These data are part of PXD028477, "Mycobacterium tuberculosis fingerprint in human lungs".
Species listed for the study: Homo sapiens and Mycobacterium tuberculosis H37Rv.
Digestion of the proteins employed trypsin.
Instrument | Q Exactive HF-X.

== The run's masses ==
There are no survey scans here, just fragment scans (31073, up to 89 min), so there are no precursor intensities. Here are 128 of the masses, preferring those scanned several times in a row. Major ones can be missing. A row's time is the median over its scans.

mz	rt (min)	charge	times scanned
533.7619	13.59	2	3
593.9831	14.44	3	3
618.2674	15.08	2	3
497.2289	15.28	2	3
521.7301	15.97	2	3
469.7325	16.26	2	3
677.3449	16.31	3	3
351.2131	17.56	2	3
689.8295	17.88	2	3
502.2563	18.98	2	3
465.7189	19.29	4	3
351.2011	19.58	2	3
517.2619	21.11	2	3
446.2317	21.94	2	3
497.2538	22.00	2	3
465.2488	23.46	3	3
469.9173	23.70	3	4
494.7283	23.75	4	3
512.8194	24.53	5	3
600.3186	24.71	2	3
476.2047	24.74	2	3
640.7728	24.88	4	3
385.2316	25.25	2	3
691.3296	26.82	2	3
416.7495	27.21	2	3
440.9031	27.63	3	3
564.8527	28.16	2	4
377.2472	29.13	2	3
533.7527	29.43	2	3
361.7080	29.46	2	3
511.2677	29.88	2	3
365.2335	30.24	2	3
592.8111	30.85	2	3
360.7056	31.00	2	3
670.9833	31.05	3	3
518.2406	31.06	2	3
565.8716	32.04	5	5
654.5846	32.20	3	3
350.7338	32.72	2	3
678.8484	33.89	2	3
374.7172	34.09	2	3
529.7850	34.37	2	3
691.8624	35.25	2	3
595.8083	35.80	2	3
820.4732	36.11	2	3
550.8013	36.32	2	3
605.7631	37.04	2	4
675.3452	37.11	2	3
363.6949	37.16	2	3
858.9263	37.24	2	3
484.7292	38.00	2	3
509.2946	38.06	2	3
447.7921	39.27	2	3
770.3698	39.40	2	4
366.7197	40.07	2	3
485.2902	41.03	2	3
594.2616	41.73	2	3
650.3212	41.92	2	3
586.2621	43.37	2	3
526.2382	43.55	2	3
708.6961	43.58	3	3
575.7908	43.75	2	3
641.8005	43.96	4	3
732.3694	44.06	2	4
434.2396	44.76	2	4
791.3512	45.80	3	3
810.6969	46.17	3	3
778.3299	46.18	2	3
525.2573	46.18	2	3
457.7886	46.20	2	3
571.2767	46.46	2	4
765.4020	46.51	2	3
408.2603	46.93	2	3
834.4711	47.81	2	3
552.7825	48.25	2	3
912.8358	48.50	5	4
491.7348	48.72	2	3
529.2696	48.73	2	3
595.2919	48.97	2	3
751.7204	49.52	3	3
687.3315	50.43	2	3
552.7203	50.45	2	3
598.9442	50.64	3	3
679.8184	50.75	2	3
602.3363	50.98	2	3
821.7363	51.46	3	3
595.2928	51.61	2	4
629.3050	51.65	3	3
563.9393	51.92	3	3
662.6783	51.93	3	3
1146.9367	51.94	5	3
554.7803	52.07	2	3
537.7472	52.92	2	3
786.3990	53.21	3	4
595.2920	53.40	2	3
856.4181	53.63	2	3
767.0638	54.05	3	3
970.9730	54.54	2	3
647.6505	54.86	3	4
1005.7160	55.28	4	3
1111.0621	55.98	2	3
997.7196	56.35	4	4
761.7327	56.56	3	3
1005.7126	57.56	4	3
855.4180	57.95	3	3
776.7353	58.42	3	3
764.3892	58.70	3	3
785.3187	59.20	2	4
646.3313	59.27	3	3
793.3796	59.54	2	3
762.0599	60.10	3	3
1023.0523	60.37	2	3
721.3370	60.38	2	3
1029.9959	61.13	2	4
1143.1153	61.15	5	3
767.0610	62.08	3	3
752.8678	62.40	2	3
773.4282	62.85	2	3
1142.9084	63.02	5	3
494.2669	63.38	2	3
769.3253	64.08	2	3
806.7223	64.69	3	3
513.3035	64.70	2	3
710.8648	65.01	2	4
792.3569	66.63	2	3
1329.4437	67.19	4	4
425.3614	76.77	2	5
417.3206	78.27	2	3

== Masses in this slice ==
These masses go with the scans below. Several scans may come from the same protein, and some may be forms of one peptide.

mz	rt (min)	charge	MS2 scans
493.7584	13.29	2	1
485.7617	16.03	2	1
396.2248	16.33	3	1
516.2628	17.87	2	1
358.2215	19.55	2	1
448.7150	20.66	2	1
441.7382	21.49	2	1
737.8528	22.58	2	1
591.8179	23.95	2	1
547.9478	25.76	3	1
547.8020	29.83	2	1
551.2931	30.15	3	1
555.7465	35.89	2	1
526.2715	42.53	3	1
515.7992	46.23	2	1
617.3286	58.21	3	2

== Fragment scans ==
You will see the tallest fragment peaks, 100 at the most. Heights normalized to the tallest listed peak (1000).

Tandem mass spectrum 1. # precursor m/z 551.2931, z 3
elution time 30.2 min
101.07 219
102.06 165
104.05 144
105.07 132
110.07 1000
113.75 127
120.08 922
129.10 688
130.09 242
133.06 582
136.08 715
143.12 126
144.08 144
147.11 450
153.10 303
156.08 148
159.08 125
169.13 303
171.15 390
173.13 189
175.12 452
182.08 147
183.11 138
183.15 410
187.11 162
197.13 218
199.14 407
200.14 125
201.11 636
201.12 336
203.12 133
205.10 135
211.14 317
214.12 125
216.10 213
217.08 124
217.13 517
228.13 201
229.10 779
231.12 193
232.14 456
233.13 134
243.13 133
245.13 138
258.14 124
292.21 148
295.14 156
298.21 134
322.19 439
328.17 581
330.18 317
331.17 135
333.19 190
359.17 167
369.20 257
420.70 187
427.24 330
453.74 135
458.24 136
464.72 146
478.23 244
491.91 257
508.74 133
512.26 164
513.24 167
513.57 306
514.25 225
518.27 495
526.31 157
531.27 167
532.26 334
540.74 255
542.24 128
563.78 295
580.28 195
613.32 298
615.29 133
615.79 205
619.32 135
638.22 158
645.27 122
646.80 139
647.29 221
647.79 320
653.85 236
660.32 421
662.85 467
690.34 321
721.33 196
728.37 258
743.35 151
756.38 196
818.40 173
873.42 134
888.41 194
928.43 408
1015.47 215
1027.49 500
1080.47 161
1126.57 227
Labelled peaks:
  104.05 immonium M
  110.07 immonium H
  129.10 y1-H2O
  130.09 y1-NH3
  136.08 immonium Y
  147.11 y1
  169.13 a2
  197.13 b2
  298.21 VVV internal
  328.17 b3
  330.18 MVV internal
  427.24 b4
  464.72 y8++
  514.25 y9++
  518.27 y14+++
  526.31 b5
  563.78 y10++
  613.32 y11++
  619.32 y5
  653.85 y12-H2O++
  662.85 y12++
  728.37 y13++
  756.38 y6
  928.43 y8
  1027.49 y9
  1126.57 y10
ID: VPMVVVVGDHATYHK (prob. 0.99)
Protein: Putative acetolactate synthase large subunit IlvX (ilvX, O53554, Mycobacterium tuberculosis)

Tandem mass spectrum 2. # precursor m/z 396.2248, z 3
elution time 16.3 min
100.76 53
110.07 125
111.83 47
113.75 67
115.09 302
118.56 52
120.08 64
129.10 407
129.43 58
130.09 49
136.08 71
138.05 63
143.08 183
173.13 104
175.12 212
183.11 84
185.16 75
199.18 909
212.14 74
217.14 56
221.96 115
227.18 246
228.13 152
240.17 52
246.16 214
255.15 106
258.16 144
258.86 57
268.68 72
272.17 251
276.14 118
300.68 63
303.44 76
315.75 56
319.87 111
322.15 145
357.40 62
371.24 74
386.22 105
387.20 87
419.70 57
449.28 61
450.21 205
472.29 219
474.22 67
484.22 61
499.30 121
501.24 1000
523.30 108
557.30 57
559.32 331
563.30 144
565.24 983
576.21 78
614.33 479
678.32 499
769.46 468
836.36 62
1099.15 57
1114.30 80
Labelled peaks:
  115.09 a2
  143.08 b2
  175.12 y1
  228.13 y4-NH3++
  255.15 y2-NH3
  272.17 y2
  371.24 y3
  449.28 y8++
  472.29 y4
  559.32 y5
  769.46 y7
ID: AAM(+15.99)KPISTVPR (prob. 0.99)
Protein: Chorismate synthase (aroC, P9WPY1, Mycobacterium tuberculosis)

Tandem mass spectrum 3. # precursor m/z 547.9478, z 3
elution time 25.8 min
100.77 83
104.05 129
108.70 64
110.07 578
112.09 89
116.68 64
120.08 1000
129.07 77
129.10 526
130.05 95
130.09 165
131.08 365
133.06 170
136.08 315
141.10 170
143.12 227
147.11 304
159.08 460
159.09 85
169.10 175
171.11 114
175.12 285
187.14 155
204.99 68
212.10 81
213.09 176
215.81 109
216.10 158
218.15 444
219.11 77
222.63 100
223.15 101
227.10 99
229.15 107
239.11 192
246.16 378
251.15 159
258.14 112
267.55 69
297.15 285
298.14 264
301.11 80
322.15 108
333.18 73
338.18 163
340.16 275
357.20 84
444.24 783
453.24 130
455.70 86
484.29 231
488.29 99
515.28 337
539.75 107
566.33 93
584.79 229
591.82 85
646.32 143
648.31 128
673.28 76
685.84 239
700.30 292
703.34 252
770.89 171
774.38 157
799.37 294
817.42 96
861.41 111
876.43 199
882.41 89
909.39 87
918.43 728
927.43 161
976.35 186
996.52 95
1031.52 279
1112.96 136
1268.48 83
Labelled peaks:
  104.05 immonium M
  110.07 immonium H
  129.07 AG internal
  129.10 y1-H2O
  130.09 y1-NH3
  131.08 a2
  141.10 AP-CO internal
  143.12 GI-CO internal
  147.11 y1
  159.08 b2
  169.10 AP internal
  171.11 GI internal
  216.10 GSA internal
  218.15 y2
  222.63 y4++
  223.15 HI-CO internal
  227.10 PE internal
  239.11 TH internal
  251.15 HI internal
  258.14 y5++
  297.15 b6-H2O++
  298.14 APE internal
  322.15 TTH-H2O internal
  340.16 TTH internal
  444.24 y4
  453.24 ITTH internal
  515.28 y5
  584.79 y12++
  646.32 y6
  685.84 y14++
  703.34 y7
  770.89 y16++
  774.38 y8
  861.41 y9
  918.43 y10
  1031.52 y11
ID: TGITTHIGSAGMAPEAK (prob. 0.99)
Protein: Possible conserved exported protein (Rv0309, O07236, Mycobacterium tuberculosis)

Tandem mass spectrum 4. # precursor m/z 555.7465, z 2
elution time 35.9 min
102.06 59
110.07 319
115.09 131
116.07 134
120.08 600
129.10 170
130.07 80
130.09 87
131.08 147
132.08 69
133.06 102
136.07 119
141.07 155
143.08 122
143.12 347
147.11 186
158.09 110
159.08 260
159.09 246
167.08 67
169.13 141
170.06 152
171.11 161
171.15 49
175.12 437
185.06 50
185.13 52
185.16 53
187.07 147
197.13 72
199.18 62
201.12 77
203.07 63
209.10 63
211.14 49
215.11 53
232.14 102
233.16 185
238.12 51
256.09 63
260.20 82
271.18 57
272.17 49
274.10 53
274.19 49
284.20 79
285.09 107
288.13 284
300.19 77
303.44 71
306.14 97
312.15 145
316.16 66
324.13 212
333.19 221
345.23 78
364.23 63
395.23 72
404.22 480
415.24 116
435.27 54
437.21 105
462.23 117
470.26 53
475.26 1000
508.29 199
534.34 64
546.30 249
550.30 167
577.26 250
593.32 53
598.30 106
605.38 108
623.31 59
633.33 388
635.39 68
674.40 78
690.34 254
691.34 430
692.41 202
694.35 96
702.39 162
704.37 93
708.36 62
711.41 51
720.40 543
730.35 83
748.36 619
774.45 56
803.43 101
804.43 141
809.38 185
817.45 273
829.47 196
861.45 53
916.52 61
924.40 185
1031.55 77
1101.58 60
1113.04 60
Labelled peaks:
  136.07 immonium Y
  158.09 y1-NH3
  159.09 immonium W
  175.12 y1
  271.18 y2-NH3
  312.15 y5++
  345.23 y3
  508.29 y4
  623.31 y5
  694.35 y6
  809.38 y7
  924.40 y8
ID: WDDADYGLR (prob. 0.90)
Protein: Galactofuranosyltransferase GlfT2 (glfT2, O53585, Mycobacterium tuberculosis)
Probably mixed in: GILLHADPVDSAAATGR/3 at m/z 555.30, with b2 171.11, y2 232.14, b3 284.20, y3 333.19, y4 404.22, y5 475.26, b5 534.34, y6 546.30, b6 605.38, y7 633.33, b7 720.40, y8 748.36, b8 817.45, b9 916.52, b10 1031.55

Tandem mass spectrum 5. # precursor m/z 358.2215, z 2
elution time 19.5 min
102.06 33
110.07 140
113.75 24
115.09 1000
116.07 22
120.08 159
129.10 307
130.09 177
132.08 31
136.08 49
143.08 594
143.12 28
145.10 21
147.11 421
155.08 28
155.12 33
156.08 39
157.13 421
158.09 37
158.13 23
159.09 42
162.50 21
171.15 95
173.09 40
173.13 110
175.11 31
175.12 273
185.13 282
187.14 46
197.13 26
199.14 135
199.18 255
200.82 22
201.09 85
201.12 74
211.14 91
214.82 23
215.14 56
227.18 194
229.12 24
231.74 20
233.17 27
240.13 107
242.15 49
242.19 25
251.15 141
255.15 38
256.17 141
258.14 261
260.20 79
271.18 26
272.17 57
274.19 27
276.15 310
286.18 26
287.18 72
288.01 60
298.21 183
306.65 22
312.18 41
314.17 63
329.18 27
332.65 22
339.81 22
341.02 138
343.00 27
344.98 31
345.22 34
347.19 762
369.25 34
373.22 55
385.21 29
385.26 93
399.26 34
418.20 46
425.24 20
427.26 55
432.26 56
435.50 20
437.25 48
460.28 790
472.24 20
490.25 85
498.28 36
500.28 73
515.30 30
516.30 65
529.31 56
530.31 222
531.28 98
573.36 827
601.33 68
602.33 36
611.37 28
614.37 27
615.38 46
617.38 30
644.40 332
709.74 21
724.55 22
Labelled peaks:
  102.06 immonium E
  115.09 a2
  129.10 y1-H2O
  130.09 y1-NH3
  143.08 b2
  147.11 y1
  157.13 AL-CO internal
  173.09 AE-CO internal
  185.13 AL internal
  199.18 LL-CO internal
  201.09 AE internal
  227.18 LL internal
  256.17 b3
  258.14 y2-H2O
  276.15 y2
  287.18 y5++
  298.21 ALL internal
  314.17 LAE internal
  329.18 y3-H2O
  347.19 y3
  369.25 b4
  427.26 LLAE internal
  460.28 y4
  573.36 y5
  644.40 y6
ID: AALLAEK (prob. 0.99)
Protein: Aminomethyltransferase (gcvT, P9WN51, Mycobacterium tuberculosis) (or a close relative)

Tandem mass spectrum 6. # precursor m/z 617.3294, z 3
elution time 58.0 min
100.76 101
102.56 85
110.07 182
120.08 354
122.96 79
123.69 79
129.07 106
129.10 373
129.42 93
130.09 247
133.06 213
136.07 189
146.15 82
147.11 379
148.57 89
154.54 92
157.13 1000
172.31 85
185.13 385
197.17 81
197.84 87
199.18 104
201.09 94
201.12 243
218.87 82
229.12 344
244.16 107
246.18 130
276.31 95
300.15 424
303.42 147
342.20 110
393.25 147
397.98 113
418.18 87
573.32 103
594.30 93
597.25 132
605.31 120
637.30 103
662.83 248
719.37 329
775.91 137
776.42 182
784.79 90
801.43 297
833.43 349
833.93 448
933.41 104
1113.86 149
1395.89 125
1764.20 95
Labelled peaks:
  120.08 immonium F
  129.10 y1-H2O
  130.09 y1-NH3
  147.11 y1
  157.13 a2
  185.13 b2
  201.12 IS internal
  229.12 LD internal
  246.18 y2
  300.15 b3
  342.20 LDL internal
  393.25 y3
  573.32 y10-CH4SO++
  605.31 y10++
  637.30 y5-H2O
  662.83 y11++
  719.37 y12++
  775.91 y13++
  776.42 y13++ iso1
  801.43 y14-CH4SO++
  833.43 y14++
  833.93 y14++ iso1
ID: ALDLLDISRPTM(+15.99)DFVK (prob. 0.99)
Protein: Putative acetolactate synthase large subunit IlvX (ilvX, O53554, Mycobacterium tuberculosis)

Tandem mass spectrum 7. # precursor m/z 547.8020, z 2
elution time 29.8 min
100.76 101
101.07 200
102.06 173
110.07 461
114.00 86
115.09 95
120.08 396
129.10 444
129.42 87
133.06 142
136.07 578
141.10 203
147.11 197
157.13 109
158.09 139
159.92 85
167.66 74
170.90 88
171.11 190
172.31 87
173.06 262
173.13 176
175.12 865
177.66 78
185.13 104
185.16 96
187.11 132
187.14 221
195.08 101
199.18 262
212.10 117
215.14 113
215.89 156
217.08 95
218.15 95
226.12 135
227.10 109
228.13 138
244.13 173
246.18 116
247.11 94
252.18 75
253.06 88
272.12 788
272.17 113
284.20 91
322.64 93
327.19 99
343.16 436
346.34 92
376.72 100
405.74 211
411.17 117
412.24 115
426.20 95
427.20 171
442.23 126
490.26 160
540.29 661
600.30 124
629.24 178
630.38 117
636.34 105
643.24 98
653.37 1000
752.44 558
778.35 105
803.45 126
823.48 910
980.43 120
Labelled peaks:
  110.07 immonium H
  158.09 y1-NH3
  171.11 VA internal
  173.06 b2
  175.12 y1
  228.13 GVA internal
  244.13 a3
  272.12 b3
  284.20 AVI internal
  327.19 y5++
  343.16 b4
  376.72 y6++
  412.24 y7++
  427.20 y3
  442.23 b5
  540.29 y4
  636.34 y5-NH3
  653.37 y5
  752.44 y6
  823.48 y7
ID: DGVAVILHDR (prob. 0.99)
Protein: Probable glycerophosphodiester phosphodiesterase 2 (glpQ2, O07244, Mycobacterium tuberculosis)

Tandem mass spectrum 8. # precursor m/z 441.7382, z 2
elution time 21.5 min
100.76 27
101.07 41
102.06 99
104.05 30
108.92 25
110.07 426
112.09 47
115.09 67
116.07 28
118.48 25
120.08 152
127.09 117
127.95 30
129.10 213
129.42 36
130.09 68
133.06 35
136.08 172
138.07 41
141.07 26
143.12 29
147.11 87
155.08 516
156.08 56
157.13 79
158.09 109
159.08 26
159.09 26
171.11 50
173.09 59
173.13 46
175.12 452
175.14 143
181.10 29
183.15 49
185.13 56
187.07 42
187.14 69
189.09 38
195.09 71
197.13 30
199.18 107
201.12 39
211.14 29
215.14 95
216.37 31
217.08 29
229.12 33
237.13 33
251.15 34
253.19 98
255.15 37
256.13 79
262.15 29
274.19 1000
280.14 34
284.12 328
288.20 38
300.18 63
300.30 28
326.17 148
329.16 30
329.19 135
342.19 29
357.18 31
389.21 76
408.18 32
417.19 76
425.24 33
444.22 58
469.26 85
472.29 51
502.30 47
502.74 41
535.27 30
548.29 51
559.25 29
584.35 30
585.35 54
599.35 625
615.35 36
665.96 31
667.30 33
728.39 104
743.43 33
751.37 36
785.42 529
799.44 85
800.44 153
Labelled peaks:
  102.06 immonium E
  112.09 immonium R-NH3
  127.09 a2
  155.08 b2
  158.09 y1-NH3
  159.08 GE-CO internal
  175.12 y1
  183.15 PL-CO internal
  187.07 GE internal
  201.12 LD-CO internal
  211.14 PL internal
  229.12 LD internal
  256.13 a3
  274.19 y2
  284.12 b3
  300.18 y5++
  326.17 PLD internal
  389.21 y3
  502.30 y4
  599.35 y5
  728.39 y6
  785.42 y7
ID: PGEPLDVR (prob. 0.99)
Protein: Galactofuranosyltransferase GlfT2 (glfT2, O53585, Mycobacterium tuberculosis)

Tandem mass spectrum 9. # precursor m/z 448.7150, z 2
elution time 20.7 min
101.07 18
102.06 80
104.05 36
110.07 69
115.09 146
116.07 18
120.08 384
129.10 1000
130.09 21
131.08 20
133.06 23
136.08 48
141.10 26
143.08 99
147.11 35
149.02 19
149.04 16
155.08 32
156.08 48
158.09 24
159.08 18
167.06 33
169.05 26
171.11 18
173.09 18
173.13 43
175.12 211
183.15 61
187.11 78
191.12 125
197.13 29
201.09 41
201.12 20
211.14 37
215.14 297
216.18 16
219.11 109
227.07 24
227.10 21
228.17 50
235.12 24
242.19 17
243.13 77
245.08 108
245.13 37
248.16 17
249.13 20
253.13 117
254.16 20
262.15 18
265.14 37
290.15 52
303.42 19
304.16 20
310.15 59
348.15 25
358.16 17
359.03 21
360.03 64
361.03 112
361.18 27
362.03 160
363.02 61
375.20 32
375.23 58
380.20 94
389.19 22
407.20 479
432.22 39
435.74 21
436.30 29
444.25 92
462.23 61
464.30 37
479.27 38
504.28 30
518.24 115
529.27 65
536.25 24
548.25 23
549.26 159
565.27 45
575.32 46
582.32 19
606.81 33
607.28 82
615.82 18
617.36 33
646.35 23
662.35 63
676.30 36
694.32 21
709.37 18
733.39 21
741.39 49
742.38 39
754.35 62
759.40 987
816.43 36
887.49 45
Labelled peaks:
  102.06 immonium E
  110.07 immonium H
  115.09 a2
  120.08 immonium F
  143.08 b2
  156.08 y1
  235.12 y2-H2O
  253.13 y2
  290.15 b3
  310.15 y3
  348.15 FAE internal
  361.18 b4
  389.19 y4-H2O
  407.20 y4
  518.24 y5-H2O
  536.25 y5
  607.28 y6
  754.35 y7
ID: AAFAEPGPH (prob. 0.99)
Protein: Putative acetolactate synthase large subunit IlvX (ilvX, O53554, Mycobacterium tuberculosis)

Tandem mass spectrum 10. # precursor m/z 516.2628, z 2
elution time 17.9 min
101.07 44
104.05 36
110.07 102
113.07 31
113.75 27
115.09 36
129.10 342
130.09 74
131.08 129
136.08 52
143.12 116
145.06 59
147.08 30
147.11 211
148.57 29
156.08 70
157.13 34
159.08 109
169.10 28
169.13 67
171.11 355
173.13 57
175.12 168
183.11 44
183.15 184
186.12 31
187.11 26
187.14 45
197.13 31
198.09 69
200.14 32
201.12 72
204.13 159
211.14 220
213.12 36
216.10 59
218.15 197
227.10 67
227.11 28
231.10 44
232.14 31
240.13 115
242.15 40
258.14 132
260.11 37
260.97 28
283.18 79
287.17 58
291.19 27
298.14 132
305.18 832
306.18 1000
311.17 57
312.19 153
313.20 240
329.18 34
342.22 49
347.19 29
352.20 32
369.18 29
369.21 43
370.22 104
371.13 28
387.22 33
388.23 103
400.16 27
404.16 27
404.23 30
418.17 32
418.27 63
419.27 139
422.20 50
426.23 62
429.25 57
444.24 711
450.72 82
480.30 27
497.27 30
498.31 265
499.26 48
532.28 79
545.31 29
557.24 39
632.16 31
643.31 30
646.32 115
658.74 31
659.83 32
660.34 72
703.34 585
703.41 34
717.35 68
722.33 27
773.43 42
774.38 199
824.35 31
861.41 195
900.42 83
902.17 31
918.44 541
Relative to scan 3, the neutral mass is about 610.31 Da lighter. The peaks in common include that scan's y1, y2, y4, y6, y7, y8, y9 and y10.
Labelled peaks:
  104.05 immonium M
  129.10 y1-H2O
  130.09 y1-NH3
  143.12 a2
  147.11 y1
  171.11 b2
  198.09 GSA-H2O internal
  200.14 y2-H2O
  201.12 y2-NH3
  216.10 GSA internal
  218.15 y2
  240.13 b3-H2O
  258.14 b3
  260.11 AGM internal
  298.14 APE internal
  311.17 b4-H2O
  329.18 b4
  347.19 y3
  369.18 APEA internal
  422.20 y9-H2O++
  426.23 y4-H2O
  444.24 y4
  450.72 y10-H2O++
  497.27 y5-H2O
  646.32 y6
  703.34 y7
  774.38 y8
  861.41 y9
  900.42 y10-H2O
  918.44 y10
ID: IGSAGMAPEAK (prob. 0.99)
Protein: Possible conserved exported protein (Rv0309, O07236, Mycobacterium tuberculosis)

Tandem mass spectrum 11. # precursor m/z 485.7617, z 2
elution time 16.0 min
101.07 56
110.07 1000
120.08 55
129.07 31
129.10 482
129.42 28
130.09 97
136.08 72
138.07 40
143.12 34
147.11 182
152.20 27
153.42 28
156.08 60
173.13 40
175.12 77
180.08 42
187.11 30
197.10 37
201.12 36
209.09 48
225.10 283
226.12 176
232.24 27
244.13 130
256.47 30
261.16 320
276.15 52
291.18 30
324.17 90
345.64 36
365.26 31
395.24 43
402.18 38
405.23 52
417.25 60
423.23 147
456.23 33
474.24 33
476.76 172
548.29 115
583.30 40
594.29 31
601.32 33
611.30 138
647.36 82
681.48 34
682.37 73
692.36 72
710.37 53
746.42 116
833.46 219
Labelled peaks:
  110.07 immonium H
  129.10 y1-H2O
  130.09 y1-NH3
  147.11 y1
  187.11 SV internal
  197.10 a2
  225.10 b2
  244.13 y2-NH3
  261.16 y2
  324.17 b3
  395.24 a4
  402.18 MGVN internal
  405.23 b4-H2O
  417.25 y4
  423.23 b4
  476.76 prec-H2O++
  548.29 y5
  583.30 a6
  611.30 b6
  647.36 y6
  682.37 a7
  692.36 b7-H2O
  710.37 b7
  746.42 y7
  833.46 y8
ID: HSVVMGVNK (prob. 0.99)
Protein: Possible conserved exported protein (Rv0309, O07236, Mycobacterium tuberculosis)

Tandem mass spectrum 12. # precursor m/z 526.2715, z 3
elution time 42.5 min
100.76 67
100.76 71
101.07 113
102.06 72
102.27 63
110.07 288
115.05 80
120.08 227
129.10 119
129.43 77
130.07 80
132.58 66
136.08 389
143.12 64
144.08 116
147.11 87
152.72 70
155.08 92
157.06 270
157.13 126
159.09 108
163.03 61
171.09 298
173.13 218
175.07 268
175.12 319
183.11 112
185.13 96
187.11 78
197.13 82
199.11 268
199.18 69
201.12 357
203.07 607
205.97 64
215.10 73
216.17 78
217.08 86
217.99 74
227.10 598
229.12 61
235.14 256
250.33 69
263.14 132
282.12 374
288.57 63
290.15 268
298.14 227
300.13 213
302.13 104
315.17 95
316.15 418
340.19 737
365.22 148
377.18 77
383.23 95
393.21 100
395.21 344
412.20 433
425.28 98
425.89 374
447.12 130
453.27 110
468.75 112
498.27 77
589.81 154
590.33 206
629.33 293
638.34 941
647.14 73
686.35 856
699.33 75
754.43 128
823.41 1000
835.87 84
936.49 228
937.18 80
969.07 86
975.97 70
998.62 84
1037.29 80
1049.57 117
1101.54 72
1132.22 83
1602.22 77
Labelled peaks:
  102.06 immonium E
  110.07 immonium H
  175.07 a2
  175.12 y1
  203.07 b2
  290.15 y2
  302.13 b3
  315.17 y5++
  340.19 PEL internal
  412.20 y7++
  425.89 y11+++
  453.27 PELI internal
  468.75 y8++
  589.81 y10++
  590.33 PELIH internal
  629.33 y5
  638.34 y11++
  686.35 y6
  823.41 y7
  936.49 y8
  1049.57 y9
ID: SDVPELIHGPLEDR (prob. 0.99)
Protein: Aminomethyltransferase (gcvT, P9WN51, Mycobacterium tuberculosis)

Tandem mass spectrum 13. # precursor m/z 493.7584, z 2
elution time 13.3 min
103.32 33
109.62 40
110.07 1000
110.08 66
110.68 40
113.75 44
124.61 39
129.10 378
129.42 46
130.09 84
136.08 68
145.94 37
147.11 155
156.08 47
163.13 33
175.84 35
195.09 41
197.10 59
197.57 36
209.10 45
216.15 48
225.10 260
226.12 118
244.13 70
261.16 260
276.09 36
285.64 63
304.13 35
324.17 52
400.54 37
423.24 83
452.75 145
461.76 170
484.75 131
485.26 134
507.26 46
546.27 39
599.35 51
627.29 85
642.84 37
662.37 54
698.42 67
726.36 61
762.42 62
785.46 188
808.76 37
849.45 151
Compared with scan 11, the neutral mass is about 15.99 Da heavier. Shared peaks include scan 11's b2, b3, b4, y1 and y2. Shifted by that mass: scan 11's b6 to 627.29, b7 to 726.36, y7 to 762.42, y8 to 849.45.
Labelled peaks:
  110.07 immonium H
  129.10 y1-H2O
  130.09 y1-NH3
  147.11 y1
  197.10 a2
  225.10 b2
  244.13 y2-NH3
  261.16 y2
  285.64 b5++
  304.13 VM(+15.99)G internal
  324.17 b3
  423.24 b4
  461.76 prec-CH4SO++
  484.75 prec-H2O++
  485.26 prec-H2O++ iso1
  599.35 y6-CH4SO
  627.29 b6
  662.37 b7-CH4SO
  698.42 y7-CH4SO
  726.36 b7
  762.42 y7
  785.46 y8-CH4SO
  849.45 y8
ID: HSVVM(+15.99)GVNK (prob. 0.99)
Protein: Possible conserved exported protein (Rv0309, O07236, Mycobacterium tuberculosis)

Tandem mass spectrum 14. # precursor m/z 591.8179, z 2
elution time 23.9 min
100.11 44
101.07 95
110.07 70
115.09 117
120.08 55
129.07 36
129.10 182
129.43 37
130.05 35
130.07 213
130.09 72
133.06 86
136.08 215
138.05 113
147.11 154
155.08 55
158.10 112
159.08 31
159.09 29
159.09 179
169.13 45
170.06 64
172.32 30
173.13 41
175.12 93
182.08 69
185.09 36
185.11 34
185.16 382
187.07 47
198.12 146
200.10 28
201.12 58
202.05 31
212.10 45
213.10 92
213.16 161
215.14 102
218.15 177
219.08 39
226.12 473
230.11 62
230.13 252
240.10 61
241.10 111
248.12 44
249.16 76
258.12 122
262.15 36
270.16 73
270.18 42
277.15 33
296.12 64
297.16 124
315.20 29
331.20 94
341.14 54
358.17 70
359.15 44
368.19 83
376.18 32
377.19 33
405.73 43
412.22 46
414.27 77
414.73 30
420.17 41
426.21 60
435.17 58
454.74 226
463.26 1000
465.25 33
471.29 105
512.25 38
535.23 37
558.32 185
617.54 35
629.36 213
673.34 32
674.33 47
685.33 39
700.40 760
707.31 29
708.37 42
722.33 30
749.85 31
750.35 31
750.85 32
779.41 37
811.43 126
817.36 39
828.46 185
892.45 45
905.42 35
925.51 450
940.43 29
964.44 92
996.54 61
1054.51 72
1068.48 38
Labelled peaks:
  101.07 immonium Q
  129.10 y1-H2O
  130.09 y1-NH3
  147.11 y1
  155.08 GP internal
  159.08 AS internal
  159.09 immonium W
  198.12 PQ-CO internal
  200.10 QA internal
  201.12 y2-NH3
  212.10 AAS-H2O internal
  218.15 y2
  226.12 PQ internal
  230.11 AAS internal
  230.13 a2
  258.12 b2
  297.16 APQ internal
  358.17 QAAS internal
  368.19 APQA internal
  405.73 y9-H2O++
  414.27 y4
  414.73 y9++
  454.74 y10-NH3++
  463.26 y10++
  471.29 y5
  512.25 PQAASG internal
  558.32 y6
  629.36 y7
  700.40 y8
  811.43 y9-NH3
  828.46 y9
  925.51 y10
  996.54 y11
ID: WAPQAASGPVAK (prob. 0.99)
Protein: Large ribosomal subunit protein uL22 (rplV, P9WHC1, Mycobacterium tuberculosis)

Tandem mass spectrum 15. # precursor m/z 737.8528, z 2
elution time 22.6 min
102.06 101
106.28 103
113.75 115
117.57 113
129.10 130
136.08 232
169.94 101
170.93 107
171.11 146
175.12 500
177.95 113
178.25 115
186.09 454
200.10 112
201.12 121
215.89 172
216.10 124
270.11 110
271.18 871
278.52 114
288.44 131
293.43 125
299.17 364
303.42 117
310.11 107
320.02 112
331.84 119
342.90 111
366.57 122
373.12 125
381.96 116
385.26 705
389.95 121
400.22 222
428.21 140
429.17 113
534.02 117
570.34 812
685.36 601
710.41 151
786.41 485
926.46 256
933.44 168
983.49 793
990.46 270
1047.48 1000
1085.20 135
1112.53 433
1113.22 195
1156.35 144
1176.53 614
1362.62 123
Labelled peaks:
  102.06 immonium E
  171.11 GL internal
  175.12 y1
  186.09 b3
  271.18 y2-NH3
  299.17 b4
  385.26 y3
  400.22 a5
  428.21 b5
  570.34 y5
  685.36 y6
  786.41 y7
  926.46 y9-CH4SO
  933.44 y8
  983.49 y10-CH4SO
  990.46 y9
  1047.48 y10
  1112.53 y11-CH4SO
  1176.53 y11
ID: AGGLEGGM(+15.99)TN(+0.98)GQPLR (prob. 0.99)
Protein: Chorismate synthase (aroC, P9WPY1, Mycobacterium tuberculosis)

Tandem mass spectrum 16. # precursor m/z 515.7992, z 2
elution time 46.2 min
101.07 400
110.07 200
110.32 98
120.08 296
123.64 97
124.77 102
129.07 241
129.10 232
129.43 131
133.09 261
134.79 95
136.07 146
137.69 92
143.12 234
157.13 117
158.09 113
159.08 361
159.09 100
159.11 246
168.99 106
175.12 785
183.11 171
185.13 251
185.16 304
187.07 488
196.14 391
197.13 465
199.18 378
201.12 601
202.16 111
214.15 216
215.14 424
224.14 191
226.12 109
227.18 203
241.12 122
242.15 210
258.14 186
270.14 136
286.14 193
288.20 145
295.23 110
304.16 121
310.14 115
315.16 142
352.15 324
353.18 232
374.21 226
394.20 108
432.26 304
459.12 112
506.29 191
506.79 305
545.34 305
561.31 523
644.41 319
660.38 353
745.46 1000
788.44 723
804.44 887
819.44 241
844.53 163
Labelled peaks:
  158.09 y1-NH3
  159.08 a2
  175.12 y1
  187.07 b2
  258.14 a3
  286.14 b3
  288.20 y2
  432.26 y4
  506.79 prec-H2O++
  545.34 y5
  644.41 y6
  745.46 y7
  844.53 y8
ID: DAVTVLSGIR (prob. 0.99)
Protein: Chorismate synthase (aroC, P9WPY1, Mycobacterium tuberculosis)

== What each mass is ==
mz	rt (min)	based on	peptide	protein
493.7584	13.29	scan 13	HSVVM(+15.99)GVNK	Possible conserved exported protein (O07236)
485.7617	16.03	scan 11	HSVVMGVNK	Possible conserved exported protein (O07236)
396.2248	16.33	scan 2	AAM(+15.99)KPISTVPR	aroC
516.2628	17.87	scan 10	IGSAGMAPEAK	Possible conserved exported protein (O07236)
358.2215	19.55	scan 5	AALLAEK	gcvT (or a close relative)
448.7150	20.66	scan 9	AAFAEPGPH	ilvX
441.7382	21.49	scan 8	PGEPLDVR	glfT2
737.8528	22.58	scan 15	AGGLEGGM(+15.99)TN(+0.98)GQPLR	aroC
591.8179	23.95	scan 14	WAPQAASGPVAK	rplV
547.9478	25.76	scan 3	TGITTHIGSAGMAPEAK	Possible conserved exported protein (O07236)
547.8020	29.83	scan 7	DGVAVILHDR	glpQ2
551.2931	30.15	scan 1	VPMVVVVGDHATYHK	ilvX
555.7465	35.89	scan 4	WDDADYGLR	glfT2
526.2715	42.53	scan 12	SDVPELIHGPLEDR	gcvT
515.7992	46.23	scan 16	DAVTVLSGIR	aroC
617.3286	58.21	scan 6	ALDLLDISRPTM(+15.99)DFVK	ilvX

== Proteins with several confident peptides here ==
- Scans 1, 6 and 9: 3 peptides of Putative acetolactate synthase large subunit IlvX (ilvX, O53554, Mycobacterium tuberculosis). These scans cover residues 91-105, 457-472 and 496-504 of its 515 residues.
- Scans 2, 15 and 16: 3 peptides of Chorismate synthase (aroC, P9WPY1, Mycobacterium tuberculosis). These scans cover residues 55-64, 295-309 and 312-322 of its 401 residues.
- Scans 3, 10, 11 and 13: 3 peptides of Possible conserved exported protein (Rv0309, O07236, Mycobacterium tuberculosis). These scans cover residues 71-87 and 162-170 of its 218 residues.
- Scans 4 and 8: 2 peptides of Galactofuranosyltransferase GlfT2 (glfT2, O53585, Mycobacterium tuberculosis). These scans cover residues 17-24 and 370-378 of its 637 residues.
- Scans 5 and 12: 2 peptides of Aminomethyltransferase (gcvT, P9WN51, Mycobacterium tuberculosis). These scans cover residues 2-15 and 272-278 of its 367 residues. 1 of the peptides could also come from a close relative.